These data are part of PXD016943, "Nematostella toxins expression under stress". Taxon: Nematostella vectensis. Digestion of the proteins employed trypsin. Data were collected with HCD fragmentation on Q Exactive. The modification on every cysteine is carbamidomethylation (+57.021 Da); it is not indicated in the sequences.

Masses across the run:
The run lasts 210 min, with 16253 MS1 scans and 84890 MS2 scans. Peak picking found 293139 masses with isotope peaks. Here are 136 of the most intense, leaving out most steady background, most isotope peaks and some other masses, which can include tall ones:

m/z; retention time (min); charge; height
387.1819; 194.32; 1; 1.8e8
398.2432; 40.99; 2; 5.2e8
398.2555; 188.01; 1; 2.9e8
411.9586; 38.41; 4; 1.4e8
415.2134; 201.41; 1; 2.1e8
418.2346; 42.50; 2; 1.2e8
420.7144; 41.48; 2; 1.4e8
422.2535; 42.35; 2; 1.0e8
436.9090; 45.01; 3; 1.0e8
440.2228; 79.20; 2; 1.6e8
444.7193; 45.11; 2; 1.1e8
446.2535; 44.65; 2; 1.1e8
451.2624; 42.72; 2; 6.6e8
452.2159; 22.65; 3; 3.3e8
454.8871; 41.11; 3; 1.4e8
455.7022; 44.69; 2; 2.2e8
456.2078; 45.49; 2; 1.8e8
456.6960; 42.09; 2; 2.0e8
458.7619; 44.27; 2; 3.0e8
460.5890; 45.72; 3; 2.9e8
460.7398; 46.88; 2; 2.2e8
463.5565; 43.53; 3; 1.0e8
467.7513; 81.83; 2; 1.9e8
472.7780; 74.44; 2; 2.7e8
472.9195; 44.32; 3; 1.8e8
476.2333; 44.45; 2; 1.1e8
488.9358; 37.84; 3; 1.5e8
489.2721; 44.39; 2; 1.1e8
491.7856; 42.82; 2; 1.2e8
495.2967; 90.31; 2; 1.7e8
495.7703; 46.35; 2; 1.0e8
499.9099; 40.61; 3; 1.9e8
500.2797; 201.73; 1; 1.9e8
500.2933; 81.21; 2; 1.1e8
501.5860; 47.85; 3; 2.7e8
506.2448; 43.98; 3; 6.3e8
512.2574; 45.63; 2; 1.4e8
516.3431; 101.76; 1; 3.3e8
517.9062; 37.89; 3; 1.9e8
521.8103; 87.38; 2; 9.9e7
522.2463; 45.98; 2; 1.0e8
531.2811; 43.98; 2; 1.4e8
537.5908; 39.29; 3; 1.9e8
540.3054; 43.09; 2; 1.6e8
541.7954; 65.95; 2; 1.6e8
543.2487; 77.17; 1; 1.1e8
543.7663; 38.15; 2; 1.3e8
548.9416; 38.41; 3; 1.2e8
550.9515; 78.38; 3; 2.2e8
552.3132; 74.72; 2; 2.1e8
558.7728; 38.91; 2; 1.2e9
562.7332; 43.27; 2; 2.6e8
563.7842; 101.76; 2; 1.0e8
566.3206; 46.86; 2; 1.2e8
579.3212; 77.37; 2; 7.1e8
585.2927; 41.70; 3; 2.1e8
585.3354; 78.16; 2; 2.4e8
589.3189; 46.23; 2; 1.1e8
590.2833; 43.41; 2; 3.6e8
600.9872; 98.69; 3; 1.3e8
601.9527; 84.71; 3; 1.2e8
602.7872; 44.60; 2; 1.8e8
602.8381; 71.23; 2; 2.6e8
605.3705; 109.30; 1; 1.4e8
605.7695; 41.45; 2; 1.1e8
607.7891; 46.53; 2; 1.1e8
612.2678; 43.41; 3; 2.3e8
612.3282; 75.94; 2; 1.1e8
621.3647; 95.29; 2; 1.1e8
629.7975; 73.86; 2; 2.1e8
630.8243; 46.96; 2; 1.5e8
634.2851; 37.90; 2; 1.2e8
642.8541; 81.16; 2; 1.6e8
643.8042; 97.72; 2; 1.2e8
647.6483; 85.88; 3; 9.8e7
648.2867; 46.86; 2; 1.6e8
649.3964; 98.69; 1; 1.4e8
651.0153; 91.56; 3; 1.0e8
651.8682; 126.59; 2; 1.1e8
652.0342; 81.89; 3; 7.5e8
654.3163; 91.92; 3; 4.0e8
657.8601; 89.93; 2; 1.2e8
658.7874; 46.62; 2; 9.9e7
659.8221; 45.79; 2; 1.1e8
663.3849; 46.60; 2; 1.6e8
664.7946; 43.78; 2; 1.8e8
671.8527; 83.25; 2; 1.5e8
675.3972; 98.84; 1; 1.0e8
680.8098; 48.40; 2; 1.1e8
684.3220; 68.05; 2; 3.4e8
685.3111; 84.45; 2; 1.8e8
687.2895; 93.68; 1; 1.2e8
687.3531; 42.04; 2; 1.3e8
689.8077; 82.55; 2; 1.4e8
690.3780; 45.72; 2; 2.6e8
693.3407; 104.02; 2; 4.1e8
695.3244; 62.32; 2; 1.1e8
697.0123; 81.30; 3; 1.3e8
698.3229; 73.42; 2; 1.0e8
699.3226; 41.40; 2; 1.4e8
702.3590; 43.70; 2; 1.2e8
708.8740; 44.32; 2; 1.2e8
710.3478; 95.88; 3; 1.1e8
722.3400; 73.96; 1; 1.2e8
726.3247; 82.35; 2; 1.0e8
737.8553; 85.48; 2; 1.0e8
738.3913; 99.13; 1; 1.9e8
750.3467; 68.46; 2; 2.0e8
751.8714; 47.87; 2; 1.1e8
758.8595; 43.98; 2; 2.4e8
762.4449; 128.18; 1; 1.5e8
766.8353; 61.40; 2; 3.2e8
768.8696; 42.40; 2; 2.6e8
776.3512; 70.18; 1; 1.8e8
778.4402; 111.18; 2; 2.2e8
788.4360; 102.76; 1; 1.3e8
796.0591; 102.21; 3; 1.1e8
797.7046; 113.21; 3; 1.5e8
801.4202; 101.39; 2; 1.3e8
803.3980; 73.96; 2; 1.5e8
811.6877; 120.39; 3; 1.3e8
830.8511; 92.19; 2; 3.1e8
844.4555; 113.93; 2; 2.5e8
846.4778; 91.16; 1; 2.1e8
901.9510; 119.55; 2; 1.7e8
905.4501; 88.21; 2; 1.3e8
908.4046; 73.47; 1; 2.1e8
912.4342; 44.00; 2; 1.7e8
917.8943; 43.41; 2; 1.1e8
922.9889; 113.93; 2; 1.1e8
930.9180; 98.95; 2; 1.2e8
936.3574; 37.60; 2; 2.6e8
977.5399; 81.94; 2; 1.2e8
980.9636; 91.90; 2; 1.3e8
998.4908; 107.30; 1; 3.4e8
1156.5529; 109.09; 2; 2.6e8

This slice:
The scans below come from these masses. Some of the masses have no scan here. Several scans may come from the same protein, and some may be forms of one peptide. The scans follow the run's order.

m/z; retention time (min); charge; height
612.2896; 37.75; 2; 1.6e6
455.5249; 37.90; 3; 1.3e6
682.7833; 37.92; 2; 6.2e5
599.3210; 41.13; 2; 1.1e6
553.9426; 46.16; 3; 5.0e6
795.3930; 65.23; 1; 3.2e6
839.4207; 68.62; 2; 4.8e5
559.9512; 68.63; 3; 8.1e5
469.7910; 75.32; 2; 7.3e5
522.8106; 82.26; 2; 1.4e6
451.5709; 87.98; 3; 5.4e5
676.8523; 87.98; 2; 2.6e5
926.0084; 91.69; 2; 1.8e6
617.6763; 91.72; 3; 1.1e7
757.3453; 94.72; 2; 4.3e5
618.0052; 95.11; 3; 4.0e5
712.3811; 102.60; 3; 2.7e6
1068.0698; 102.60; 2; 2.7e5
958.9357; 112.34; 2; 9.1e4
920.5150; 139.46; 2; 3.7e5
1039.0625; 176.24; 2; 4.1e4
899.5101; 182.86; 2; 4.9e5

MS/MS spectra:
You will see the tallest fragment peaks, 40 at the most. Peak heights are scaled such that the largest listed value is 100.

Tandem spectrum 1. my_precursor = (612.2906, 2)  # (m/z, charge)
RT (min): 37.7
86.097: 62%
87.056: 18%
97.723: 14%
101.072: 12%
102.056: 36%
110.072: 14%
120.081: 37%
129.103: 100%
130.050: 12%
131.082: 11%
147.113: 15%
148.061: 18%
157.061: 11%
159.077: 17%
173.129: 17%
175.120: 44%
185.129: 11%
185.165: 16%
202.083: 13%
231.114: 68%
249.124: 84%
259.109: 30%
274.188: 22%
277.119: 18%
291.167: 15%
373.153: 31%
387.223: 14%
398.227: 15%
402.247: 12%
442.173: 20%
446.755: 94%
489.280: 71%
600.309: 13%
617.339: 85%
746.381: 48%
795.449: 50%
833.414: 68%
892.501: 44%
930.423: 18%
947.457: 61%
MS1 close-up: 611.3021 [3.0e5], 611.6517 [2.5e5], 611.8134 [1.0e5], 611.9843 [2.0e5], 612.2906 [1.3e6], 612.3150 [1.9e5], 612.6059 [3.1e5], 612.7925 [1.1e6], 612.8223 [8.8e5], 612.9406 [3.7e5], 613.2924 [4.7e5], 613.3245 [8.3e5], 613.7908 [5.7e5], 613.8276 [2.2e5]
Interpretation: EFNSEQSQVR
Est. probability: 99%
Close rivals: none in contention
Protein: Protein transport protein Sec24C (NEMVEDRAFT_v1g103120, A7S3D9)
Assigned peaks:
175.120 → y1
274.188 → y2
402.247 → y3
489.280 → y4
617.339 → y5
746.381 → y6
833.414 → y7
947.457 → y8
277.119 → b2
600.309 → y5-NH3
930.423 → y8-NH3
259.109 → b2-H2O
373.153 → b3-H2O
102.056 → a1
249.124 → a2
202.083 → int(NS)
87.056 → N immonium
101.072 → Q immonium
120.081 → F immonium

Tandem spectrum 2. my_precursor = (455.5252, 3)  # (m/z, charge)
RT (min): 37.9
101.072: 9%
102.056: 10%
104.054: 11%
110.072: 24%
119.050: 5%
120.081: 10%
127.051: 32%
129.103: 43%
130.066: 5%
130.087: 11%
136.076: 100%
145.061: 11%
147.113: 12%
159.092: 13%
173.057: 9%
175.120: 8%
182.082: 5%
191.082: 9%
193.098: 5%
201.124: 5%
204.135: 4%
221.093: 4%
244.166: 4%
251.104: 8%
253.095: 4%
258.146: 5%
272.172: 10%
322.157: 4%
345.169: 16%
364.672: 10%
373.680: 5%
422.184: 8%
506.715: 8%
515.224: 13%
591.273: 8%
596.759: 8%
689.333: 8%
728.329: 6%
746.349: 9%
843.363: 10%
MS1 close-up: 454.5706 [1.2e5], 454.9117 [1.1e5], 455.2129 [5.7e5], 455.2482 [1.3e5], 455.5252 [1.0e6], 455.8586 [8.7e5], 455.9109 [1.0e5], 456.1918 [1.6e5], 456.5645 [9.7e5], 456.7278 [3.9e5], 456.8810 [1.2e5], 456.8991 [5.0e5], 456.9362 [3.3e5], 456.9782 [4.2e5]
Interpretation: GDYWDHSNNEK
Est. probability: 99%
Close rivals: none in contention
Protein: Sulfatase N-terminal domain-containing protein (NEMVEDRAFT_v1g157973, A7RFN2)
Assigned peaks:
147.113 → y1
591.273 → y5
728.329 → y6
364.672 → y6++
843.363 → y7
422.184 → y7++
515.224 → y8++
596.759 → y9++
173.057 → b2
129.103 → y1-H2O
130.087 → y1-NH3
258.146 → y2-H2O
130.066 → y2-NH3++
506.715 → y8-NH3++
145.061 → a2
253.095 → int(DH)
102.056 → E immonium
110.072 → H immonium
136.076 → Y immonium
159.092 → W immonium

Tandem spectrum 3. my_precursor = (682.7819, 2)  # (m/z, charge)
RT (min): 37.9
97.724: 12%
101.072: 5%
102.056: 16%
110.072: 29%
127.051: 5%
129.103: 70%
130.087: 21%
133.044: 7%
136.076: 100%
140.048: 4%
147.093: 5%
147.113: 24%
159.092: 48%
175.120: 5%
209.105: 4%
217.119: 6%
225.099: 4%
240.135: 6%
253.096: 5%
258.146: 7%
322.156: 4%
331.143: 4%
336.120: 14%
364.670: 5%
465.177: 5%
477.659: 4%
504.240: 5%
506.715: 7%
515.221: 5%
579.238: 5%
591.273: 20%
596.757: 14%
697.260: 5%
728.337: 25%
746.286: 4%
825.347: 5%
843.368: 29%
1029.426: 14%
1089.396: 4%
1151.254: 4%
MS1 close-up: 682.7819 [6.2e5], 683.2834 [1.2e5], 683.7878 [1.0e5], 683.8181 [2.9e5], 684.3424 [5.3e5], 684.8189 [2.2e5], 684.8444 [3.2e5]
Same neutral mass as scan 2, at another charge and at about the same time. Shared peaks include that scan's y1, y5, y6, y6++, y7, y8++ and y9++.
Interpretation: GDYWDHSNNEK
Est. probability: 99%
Close rivals: none in contention
Protein: Sulfatase N-terminal domain-containing protein (NEMVEDRAFT_v1g157973, A7RFN2)
Assigned peaks:
147.113 → y1
504.240 → y4
591.273 → y5
728.337 → y6
364.670 → y6++
843.368 → y7
1029.426 → y8
515.221 → y8++
596.757 → y9++
336.120 → b3
1089.396 → b9
129.103 → y1-H2O
130.087 → y1-NH3
258.146 → y2-H2O
825.347 → y7-H2O
506.715 → y8-NH3++
225.099 → int(HS)
253.096 → int(DH)
465.177 → int(DYW)
102.056 → E immonium
110.072 → H immonium
136.076 → Y immonium
159.092 → W immonium

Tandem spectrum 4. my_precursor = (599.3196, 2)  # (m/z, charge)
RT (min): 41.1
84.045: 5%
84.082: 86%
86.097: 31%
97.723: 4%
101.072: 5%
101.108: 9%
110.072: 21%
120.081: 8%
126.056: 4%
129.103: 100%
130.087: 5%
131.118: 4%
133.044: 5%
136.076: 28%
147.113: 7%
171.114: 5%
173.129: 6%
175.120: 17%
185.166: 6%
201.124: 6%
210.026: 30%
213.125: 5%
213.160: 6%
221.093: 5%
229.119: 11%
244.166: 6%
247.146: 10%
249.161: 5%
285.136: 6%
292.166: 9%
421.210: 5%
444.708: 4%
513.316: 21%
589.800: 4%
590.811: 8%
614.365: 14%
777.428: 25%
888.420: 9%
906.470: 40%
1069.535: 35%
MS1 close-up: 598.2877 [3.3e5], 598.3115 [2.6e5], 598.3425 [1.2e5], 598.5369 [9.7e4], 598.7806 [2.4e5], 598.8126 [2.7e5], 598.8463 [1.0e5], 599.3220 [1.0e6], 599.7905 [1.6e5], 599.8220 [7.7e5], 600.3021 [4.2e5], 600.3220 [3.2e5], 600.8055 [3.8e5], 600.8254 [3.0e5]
Interpretation: KYEYTPIQR
Est. probability: 99%
Close rivals: none in contention
Protein: Sulfatase N-terminal domain-containing protein (NEMVEDRAFT_v1g157973, A7RFN2)
Assigned peaks:
175.120 → y1
513.316 → y4
614.365 → y5
777.428 → y6
906.470 → y7
1069.535 → y8
292.166 → b2
421.210 → b3
101.108 → a1
590.811 → precursor-NH3++
84.045 → E-H2O immonium
84.082 → K-NH3 immonium
86.097 → L/I immonium
101.072 → Q immonium
136.076 → Y immonium

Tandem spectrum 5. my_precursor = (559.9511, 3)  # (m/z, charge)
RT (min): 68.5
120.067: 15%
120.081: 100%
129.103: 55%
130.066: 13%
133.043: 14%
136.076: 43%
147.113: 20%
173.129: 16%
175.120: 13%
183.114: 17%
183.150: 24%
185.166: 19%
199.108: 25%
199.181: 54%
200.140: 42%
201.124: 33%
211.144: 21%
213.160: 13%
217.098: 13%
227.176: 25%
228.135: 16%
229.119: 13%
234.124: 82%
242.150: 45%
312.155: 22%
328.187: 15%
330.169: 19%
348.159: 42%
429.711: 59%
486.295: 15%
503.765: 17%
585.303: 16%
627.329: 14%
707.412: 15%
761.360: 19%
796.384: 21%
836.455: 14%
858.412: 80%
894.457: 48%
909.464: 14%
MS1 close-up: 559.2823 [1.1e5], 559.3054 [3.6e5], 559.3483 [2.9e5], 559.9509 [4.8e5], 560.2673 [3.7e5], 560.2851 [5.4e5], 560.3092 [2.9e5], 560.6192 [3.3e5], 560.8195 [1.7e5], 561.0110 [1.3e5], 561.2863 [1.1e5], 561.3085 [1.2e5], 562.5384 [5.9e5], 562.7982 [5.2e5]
Interpretation: NIKNDPCEYVNLAK
Est. probability: 90%
Close rivals: none in contention
Protein: Sulfatase N-terminal domain-containing protein (NEMVEDRAFT_v1g157973, A7RFN2)
Assigned peaks:
147.113 → y1
707.412 → y6
836.455 → y7
228.135 → b2
585.303 → b5
129.103 → y1-H2O
201.124 → y2-NH3
200.140 → a2
133.043 → C(cam) immonium
136.076 → Y immonium

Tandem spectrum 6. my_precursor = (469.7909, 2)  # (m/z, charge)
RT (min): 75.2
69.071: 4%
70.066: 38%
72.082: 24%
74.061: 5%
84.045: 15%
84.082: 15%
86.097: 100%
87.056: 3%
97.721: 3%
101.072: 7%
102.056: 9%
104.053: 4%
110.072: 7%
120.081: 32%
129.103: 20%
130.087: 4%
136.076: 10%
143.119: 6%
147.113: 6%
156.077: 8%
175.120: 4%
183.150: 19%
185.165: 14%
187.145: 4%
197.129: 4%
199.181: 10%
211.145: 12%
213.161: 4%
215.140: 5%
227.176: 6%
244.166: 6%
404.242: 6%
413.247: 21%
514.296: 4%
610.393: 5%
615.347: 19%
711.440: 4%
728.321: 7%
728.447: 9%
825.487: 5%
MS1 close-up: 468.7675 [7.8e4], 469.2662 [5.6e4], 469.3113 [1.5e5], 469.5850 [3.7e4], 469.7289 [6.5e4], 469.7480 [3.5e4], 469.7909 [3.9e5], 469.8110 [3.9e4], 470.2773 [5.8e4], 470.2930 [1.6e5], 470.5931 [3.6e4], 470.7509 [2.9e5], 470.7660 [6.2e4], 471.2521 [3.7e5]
Interpretation: IPLTELPR
Est. probability: 95%
Close rivals: none in contention
Protein: NAD-dependent protein deacylase (NEMVEDRAFT_v1g86891, A7RMK8)
Assigned peaks:
175.120 → y1
514.296 → y4
615.347 → y5
825.487 → y7
413.247 → y7++
211.145 → b2
404.242 → y7-H2O++
183.150 → a2
187.145 → int(LT-CO)
197.129 → int(LT-H2O)
215.140 → int(LT)
70.066 → P immonium
74.061 → T immonium
84.045 → E-H2O immonium
86.097 → L/I immonium
102.056 → E immonium

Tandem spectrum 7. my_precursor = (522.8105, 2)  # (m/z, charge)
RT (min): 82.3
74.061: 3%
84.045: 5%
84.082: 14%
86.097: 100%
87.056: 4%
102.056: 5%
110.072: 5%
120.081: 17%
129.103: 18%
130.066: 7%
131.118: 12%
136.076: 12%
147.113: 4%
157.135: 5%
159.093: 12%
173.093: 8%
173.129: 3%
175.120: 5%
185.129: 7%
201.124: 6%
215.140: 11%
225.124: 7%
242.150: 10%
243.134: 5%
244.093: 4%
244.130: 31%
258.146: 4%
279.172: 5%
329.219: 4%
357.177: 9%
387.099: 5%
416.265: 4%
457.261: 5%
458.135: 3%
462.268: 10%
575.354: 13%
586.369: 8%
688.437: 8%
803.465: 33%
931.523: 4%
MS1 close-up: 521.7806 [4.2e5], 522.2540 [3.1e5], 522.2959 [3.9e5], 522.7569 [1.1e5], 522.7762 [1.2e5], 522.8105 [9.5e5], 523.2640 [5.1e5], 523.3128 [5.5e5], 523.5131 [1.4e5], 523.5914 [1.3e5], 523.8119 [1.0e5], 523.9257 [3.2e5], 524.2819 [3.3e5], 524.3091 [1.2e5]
Interpretation: IQDIISSIR
Est. probability: 99%
Close rivals: none in contention
Protein: Protein transport protein Sec24C (NEMVEDRAFT_v1g103120, A7S3D9)
Assigned peaks:
175.120 → y1
462.268 → y4
575.354 → y5
688.437 → y6
803.465 → y7
931.523 → y8
242.150 → b2
357.177 → b3
279.172 → y5-H2O++
457.261 → y8-H2O++
225.124 → b2-NH3
173.129 → int(IS-CO)
201.124 → int(IS)
244.093 → int(QD)
84.045 → Q-NH3 immonium
86.097 → L/I immonium

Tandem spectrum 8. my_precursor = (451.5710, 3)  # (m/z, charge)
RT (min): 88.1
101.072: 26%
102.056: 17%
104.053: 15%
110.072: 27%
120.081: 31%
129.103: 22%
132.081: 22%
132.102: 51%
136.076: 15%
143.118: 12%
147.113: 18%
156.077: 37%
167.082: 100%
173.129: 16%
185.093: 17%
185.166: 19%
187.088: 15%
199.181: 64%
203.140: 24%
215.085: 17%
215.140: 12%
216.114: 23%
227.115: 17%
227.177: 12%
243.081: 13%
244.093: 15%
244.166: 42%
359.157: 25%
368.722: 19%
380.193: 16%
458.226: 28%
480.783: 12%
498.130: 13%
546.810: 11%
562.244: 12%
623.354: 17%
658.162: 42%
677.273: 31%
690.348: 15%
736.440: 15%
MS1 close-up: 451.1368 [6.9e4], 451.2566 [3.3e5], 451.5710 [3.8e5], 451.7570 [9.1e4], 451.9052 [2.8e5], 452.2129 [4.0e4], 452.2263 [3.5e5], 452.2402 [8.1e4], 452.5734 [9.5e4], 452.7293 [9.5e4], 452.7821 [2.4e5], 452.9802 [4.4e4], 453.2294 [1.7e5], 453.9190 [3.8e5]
Interpretation: EMNELLEHLPK
Est. probability: 99%
Close rivals: none in contention
Protein: Protein transport protein Sec24C (NEMVEDRAFT_v1g103120, A7S3D9)
Assigned peaks:
147.113 → y1
244.166 → y2
623.354 → y5
736.440 → y6
368.722 → y6++
546.810 → y9++
129.103 → y1-H2O
480.783 → y8-H2O++
243.081 → b2-H2O
102.056 → a1
380.193 → int(LEH)
104.053 → M immonium
110.072 → H immonium

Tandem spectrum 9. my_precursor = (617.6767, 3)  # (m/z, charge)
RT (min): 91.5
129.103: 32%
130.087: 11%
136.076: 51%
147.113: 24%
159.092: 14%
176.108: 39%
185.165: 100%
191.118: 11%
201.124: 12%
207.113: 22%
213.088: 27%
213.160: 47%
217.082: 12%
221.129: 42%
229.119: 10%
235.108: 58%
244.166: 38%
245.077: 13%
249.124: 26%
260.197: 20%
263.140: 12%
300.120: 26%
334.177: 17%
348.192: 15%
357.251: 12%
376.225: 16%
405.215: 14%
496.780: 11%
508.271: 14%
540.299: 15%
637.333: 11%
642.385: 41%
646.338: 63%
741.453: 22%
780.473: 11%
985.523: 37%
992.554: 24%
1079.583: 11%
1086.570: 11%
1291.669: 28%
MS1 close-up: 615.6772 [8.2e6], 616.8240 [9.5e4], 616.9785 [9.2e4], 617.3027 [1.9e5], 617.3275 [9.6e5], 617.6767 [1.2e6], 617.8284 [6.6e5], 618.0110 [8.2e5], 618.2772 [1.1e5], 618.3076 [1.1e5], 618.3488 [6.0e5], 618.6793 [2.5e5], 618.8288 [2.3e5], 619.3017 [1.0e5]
Interpretation: IVYALPDSPDGNHVLLK
Est. probability: 99%
Close rivals: none in contention
Protein: PurE domain-containing protein (NEMVEDRAFT_v1g142804, A7T273)
Assigned peaks:
147.113 → y1
260.197 → y2
780.473 → y7
992.554 → y9
496.780 → y9++
1079.583 → y10
540.299 → y10++
1291.669 → y12
646.338 → y12++
213.160 → b2
376.225 → b3
129.103 → y1-H2O
130.087 → y1-NH3
637.333 → y12-H2O++
185.165 → a2
207.113 → int(YA-CO)
213.088 → int(PD)
235.108 → int(YA)
263.140 → int(VY)
300.120 → int(PDS)
334.177 → int(VYA)
348.192 → int(YAL)
136.076 → Y immonium

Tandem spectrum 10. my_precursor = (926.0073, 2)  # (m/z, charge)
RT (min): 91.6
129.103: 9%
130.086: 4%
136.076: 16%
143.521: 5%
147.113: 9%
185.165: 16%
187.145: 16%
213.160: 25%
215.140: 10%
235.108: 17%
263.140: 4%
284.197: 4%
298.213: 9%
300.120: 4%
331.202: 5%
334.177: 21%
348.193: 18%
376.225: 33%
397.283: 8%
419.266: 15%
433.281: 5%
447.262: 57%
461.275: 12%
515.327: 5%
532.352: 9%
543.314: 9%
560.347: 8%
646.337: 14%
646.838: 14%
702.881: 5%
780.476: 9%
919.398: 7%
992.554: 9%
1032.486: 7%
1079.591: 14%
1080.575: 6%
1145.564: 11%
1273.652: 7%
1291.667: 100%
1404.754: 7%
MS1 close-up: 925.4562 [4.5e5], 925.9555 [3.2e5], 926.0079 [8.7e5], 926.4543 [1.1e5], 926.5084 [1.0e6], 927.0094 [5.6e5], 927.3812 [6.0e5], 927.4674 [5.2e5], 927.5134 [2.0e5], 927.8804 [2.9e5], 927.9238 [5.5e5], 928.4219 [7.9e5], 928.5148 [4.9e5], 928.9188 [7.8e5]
The same neutral mass as scan 9, at another charge and at about the same time. Shared peaks include that scan's b2, b3, y1, y7, y9, y10, y12 and y12++.
Interpretation: IVYALPDSPDGNHVLLK
Est. probability: 99%
Close rivals: none in contention
Protein: PurE domain-containing protein (NEMVEDRAFT_v1g142804, A7T273)
Assigned peaks:
147.113 → y1
780.476 → y7
992.554 → y9
1079.591 → y10
1291.667 → y12
646.337 → y12++
1404.754 → y13
702.881 → y13++
213.160 → b2
376.225 → b3
447.262 → b4
560.347 → b5
129.103 → y1-H2O
130.086 → y1-NH3
1273.652 → y12-H2O
185.165 → a2
419.266 → a4
532.352 → a5
235.108 → int(YA)
263.140 → int(VY)
300.120 → int(PDS)
334.177 → int(VYA)
348.193 → int(YAL)
136.076 → Y immonium
646.838 → y12++ 13C

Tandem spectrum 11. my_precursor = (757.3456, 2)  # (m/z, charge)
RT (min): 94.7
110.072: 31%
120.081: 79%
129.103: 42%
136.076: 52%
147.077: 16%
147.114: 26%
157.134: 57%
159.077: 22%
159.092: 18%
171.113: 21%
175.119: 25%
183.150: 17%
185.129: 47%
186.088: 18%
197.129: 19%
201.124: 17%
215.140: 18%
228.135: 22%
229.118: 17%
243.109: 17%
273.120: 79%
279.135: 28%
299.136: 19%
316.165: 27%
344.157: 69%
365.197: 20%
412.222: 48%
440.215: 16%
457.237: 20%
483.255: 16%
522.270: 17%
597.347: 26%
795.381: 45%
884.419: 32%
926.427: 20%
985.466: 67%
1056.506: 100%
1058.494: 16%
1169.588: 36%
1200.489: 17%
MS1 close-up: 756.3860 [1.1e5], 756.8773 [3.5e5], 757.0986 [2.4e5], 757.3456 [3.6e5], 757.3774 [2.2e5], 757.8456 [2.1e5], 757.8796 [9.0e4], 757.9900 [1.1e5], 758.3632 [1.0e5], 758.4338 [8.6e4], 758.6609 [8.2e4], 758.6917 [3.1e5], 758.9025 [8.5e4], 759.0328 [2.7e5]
Interpretation: AIECNMGFDAVMR
Est. probability: 90%
Close rivals: none in contention
Protein: Protein transport protein Sec24C (NEMVEDRAFT_v1g103120, A7S3D9)
Assigned peaks:
175.119 → y1
795.381 → y7
926.427 → y8
1200.489 → y10
185.129 → b2
157.134 → a2
120.081 → F immonium

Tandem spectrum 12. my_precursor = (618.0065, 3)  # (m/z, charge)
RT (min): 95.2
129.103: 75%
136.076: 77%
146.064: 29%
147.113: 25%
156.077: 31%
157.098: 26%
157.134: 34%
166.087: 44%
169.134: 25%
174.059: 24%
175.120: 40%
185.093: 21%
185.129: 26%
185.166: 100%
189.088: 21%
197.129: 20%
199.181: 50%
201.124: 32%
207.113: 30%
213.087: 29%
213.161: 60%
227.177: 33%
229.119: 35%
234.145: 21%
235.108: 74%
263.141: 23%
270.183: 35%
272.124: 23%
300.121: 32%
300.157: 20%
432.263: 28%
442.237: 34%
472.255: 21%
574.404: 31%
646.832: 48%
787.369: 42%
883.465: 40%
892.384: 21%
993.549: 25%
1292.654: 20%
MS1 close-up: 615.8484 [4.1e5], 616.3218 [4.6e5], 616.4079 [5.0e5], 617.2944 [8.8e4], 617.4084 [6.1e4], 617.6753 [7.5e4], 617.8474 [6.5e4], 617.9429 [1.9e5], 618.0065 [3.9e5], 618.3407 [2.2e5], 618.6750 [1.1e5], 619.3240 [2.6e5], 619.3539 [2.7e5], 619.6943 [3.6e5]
Relative to scan 9, the neutral mass is about 0.99 Da heavier. Recurring here: that scan's b2 and y1. Moved by the same mass, divided by the ion's charge: that scan's y9 to 993.549, y12 to 1292.654, y12++ to 646.832.
Interpretation: IVYALPDSPDGN(deam)HVLLK
Est. probability: 60%
Close rivals: none in contention
Protein: PurE domain-containing protein (NEMVEDRAFT_v1g142804, A7T273), if the peptide is right
Assigned peaks:
147.113 → y1
993.549 → y9
1292.654 → y12
646.832 → y12++
213.161 → b2
129.103 → y1-H2O
185.166 → a2
300.121 → int(PDS)
136.076 → Y immonium

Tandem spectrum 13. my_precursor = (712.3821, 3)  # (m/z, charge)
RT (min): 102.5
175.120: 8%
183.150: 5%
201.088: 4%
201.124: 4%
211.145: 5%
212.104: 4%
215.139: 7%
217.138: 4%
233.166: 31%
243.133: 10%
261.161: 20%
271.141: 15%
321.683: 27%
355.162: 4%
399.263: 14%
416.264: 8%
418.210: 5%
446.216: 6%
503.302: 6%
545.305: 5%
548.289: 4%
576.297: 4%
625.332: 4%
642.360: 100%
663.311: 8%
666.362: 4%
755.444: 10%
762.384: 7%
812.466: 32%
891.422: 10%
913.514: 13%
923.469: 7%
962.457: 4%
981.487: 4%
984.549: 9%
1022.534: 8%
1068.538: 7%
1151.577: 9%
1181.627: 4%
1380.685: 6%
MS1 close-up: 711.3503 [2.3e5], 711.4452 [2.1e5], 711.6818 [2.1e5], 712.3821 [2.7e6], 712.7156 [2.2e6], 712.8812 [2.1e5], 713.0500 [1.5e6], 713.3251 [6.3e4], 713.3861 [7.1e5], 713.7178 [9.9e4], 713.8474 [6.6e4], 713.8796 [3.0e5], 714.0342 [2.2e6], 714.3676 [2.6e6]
Interpretation: LFPVHDVDVEATGLPEQIR
Est. probability: 99%
Close rivals: none in contention
Protein: Protein transport protein Sec24C (NEMVEDRAFT_v1g103120, A7S3D9)
Assigned peaks:
175.120 → y1
416.264 → y3
545.305 → y4
642.360 → y5
321.683 → y5++
755.444 → y6
812.466 → y7
913.514 → y8
984.549 → y9
261.161 → b2
923.469 → b8
1022.534 → b9
1151.577 → b10
576.297 → b10++
1380.685 → b13
625.332 → y5-NH3
233.166 → a2
183.150 → int(LP-CO)
201.088 → int(EA)
211.145 → int(LP)
355.162 → int(PEQ)
548.289 → int(PVHDV)
663.311 → int(PVHDVD)

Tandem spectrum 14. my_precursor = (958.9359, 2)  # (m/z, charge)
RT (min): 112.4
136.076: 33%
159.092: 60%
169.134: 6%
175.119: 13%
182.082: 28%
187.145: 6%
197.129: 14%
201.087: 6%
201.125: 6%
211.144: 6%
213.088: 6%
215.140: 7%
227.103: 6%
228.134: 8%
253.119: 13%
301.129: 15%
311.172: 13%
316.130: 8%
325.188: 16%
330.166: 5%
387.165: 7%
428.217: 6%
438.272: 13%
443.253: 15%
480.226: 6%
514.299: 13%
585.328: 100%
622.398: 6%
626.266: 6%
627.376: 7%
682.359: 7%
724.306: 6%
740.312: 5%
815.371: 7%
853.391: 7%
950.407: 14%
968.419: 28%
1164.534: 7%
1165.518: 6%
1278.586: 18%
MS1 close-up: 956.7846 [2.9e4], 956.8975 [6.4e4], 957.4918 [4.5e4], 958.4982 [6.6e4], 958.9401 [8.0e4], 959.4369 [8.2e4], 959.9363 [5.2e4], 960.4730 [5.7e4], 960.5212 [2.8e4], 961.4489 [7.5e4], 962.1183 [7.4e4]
Interpretation: EEMVHNIDPVNWEAAY
Est. probability: 99%
Close rivals: none in contention
Protein: Sulfatase N-terminal domain-containing protein (NEMVEDRAFT_v1g157973, A7RFN2)
Assigned peaks:
182.082 → y1
253.119 → y2
626.266 → b5
740.312 → b6
853.391 → b7
968.419 → b8
1164.534 → b10
1278.586 → b11
169.134 → int(PV-CO)
197.129 → int(PV)
201.087 → int(EA)
213.088 → int(DP)
228.134 → int(NI)
301.129 → int(NW)
311.172 → int(PVN)
316.130 → int(WE)
480.226 → int(HNID)
136.076 → Y immonium
159.092 → W immonium

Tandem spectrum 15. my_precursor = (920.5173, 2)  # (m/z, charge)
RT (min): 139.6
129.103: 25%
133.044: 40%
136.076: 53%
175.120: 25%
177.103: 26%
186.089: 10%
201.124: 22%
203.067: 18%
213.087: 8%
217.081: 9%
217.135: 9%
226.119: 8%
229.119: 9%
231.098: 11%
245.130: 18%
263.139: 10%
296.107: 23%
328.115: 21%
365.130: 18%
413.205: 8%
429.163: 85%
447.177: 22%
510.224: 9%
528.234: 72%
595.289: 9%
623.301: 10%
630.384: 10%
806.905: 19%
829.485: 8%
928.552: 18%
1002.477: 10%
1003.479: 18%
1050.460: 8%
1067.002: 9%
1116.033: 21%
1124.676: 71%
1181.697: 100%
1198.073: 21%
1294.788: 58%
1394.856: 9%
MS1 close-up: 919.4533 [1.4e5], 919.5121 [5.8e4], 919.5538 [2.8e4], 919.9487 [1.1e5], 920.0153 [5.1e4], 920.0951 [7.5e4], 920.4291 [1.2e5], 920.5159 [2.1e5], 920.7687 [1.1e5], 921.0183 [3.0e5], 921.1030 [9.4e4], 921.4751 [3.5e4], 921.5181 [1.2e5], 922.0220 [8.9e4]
Interpretation: DTETVLGPVVQAGIEALK
Est. probability: 90%
Close rivals: none in contention
Protein: Protein transport protein Sec24C (NEMVEDRAFT_v1g103120, A7S3D9)
Assigned peaks:
630.384 → y6
829.485 → y8
928.552 → y9
1124.676 → y11
1181.697 → y12
1294.788 → y13
217.081 → b2
447.177 → b4
129.103 → y1-H2O
328.115 → b3-H2O
429.163 → b4-H2O
528.234 → b5-H2O
201.124 → int(TV)
213.087 → int(TE-H2O)
231.098 → int(TE)

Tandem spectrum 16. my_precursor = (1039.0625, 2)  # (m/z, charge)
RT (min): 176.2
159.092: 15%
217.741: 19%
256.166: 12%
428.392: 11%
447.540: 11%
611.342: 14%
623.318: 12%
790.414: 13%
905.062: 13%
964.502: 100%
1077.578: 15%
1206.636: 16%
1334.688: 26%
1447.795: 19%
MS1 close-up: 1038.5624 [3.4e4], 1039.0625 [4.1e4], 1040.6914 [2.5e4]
Interpretation: SVIESLLEQIPLMFAETR isolated at M+1
Est. probability: 60%
Close rivals: none in contention
Protein: Protein transport protein Sec24C (NEMVEDRAFT_v1g103120, A7S3D9), if the peptide is right
Assigned peaks:
623.318 → y5
964.502 → y8
1077.578 → y9
1334.688 → y11
611.342 → b6-H2O

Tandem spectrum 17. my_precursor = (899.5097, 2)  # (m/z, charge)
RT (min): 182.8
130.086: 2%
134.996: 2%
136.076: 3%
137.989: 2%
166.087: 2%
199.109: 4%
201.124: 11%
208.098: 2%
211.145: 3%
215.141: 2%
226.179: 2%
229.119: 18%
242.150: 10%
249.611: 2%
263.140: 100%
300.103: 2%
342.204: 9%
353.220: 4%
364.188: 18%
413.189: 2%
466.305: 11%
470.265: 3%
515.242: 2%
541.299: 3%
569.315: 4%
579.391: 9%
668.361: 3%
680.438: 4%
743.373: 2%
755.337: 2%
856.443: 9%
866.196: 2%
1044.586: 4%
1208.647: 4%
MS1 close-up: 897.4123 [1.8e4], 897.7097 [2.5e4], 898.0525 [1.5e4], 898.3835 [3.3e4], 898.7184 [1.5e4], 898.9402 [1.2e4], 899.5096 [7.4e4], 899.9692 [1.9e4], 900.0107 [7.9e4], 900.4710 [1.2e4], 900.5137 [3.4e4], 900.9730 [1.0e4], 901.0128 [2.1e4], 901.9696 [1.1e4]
Interpretation: DLLQASDIPLAAIITPF
Est. probability: 99%
Close rivals: none in contention
Protein: Protein transport protein Sec24C (NEMVEDRAFT_v1g103120, A7S3D9)
Assigned peaks:
166.087 → y1
263.140 → y2
364.188 → y3
229.119 → b2
342.204 → b3
470.265 → b4
541.299 → b5
856.443 → b8
1208.647 → b12
201.124 → a2
199.109 → int(TP)
211.145 → int(IP)
215.141 → int(IT)
242.150 → int(LQ)
353.220 → int(PLAA)
466.305 → int(PLAAI)
579.391 → int(PLAAII)

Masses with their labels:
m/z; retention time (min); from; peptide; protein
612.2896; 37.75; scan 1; EFNSEQSQVR; Protein transport protein Sec24C (A7S3D9)
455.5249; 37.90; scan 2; GDYWDHSNNEK; Sulfatase N-terminal domain-containing protein (A7RFN2)
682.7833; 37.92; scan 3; GDYWDHSNNEK; Sulfatase N-terminal domain-containing protein (A7RFN2)
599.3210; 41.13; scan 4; KYEYTPIQR; Sulfatase N-terminal domain-containing protein (A7RFN2)
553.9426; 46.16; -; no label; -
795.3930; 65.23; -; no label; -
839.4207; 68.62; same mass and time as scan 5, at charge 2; NIKNDPCEYVNLAK; Sulfatase N-terminal domain-containing protein (A7RFN2)
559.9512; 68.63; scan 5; NIKNDPCEYVNLAK; Sulfatase N-terminal domain-containing protein (A7RFN2)
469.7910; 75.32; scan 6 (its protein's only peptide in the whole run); IPLTELPR; NAD-dependent protein deacylase (A7RMK8) (rests on one peptide)
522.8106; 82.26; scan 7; IQDIISSIR; Protein transport protein Sec24C (A7S3D9)
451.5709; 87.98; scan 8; EMNELLEHLPK; Protein transport protein Sec24C (A7S3D9)
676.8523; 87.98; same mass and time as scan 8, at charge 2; EMNELLEHLPK; Protein transport protein Sec24C (A7S3D9)
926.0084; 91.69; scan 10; IVYALPDSPDGNHVLLK; PurE domain-containing protein (A7T273)
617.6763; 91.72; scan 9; IVYALPDSPDGNHVLLK; PurE domain-containing protein (A7T273)
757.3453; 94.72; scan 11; AIECNMGFDAVMR; Protein transport protein Sec24C (A7S3D9)
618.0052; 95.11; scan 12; IVYALPDSPDGN(deam)HVLLK (uncertain); PurE domain-containing protein (A7T273), if the peptide is right
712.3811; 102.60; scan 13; LFPVHDVDVEATGLPEQIR; Protein transport protein Sec24C (A7S3D9)
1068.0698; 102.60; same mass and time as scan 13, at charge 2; LFPVHDVDVEATGLPEQIR; Protein transport protein Sec24C (A7S3D9)
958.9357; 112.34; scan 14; EEMVHNIDPVNWEAAY; Sulfatase N-terminal domain-containing protein (A7RFN2)
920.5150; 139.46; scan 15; DTETVLGPVVQAGIEALK; Protein transport protein Sec24C (A7S3D9)
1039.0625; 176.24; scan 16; SVIESLLEQIPLMFAETR isolated at M+1 (uncertain); Protein transport protein Sec24C (A7S3D9), if the peptide is right
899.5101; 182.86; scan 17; DLLQASDIPLAAIITPF; Protein transport protein Sec24C (A7S3D9)

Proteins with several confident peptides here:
- Scans 1, 7, 8, 11, 13, 15 and 17: 7 peptides of Protein transport protein Sec24C (NEMVEDRAFT_v1g103120, A7S3D9). These scans cover residues 225-241, 365-385, 453-470, 581-593, 790-808 and 871-879 of its 934 residues. Scan 16 may belong here too.
- Scans 2, 3, 4, 5 and 14: 4 peptides of Sulfatase N-terminal domain-containing protein (NEMVEDRAFT_v1g157973, A7RFN2). These scans cover residues 132-140, 153-163, 372-387 and 448-461 of its 512 residues.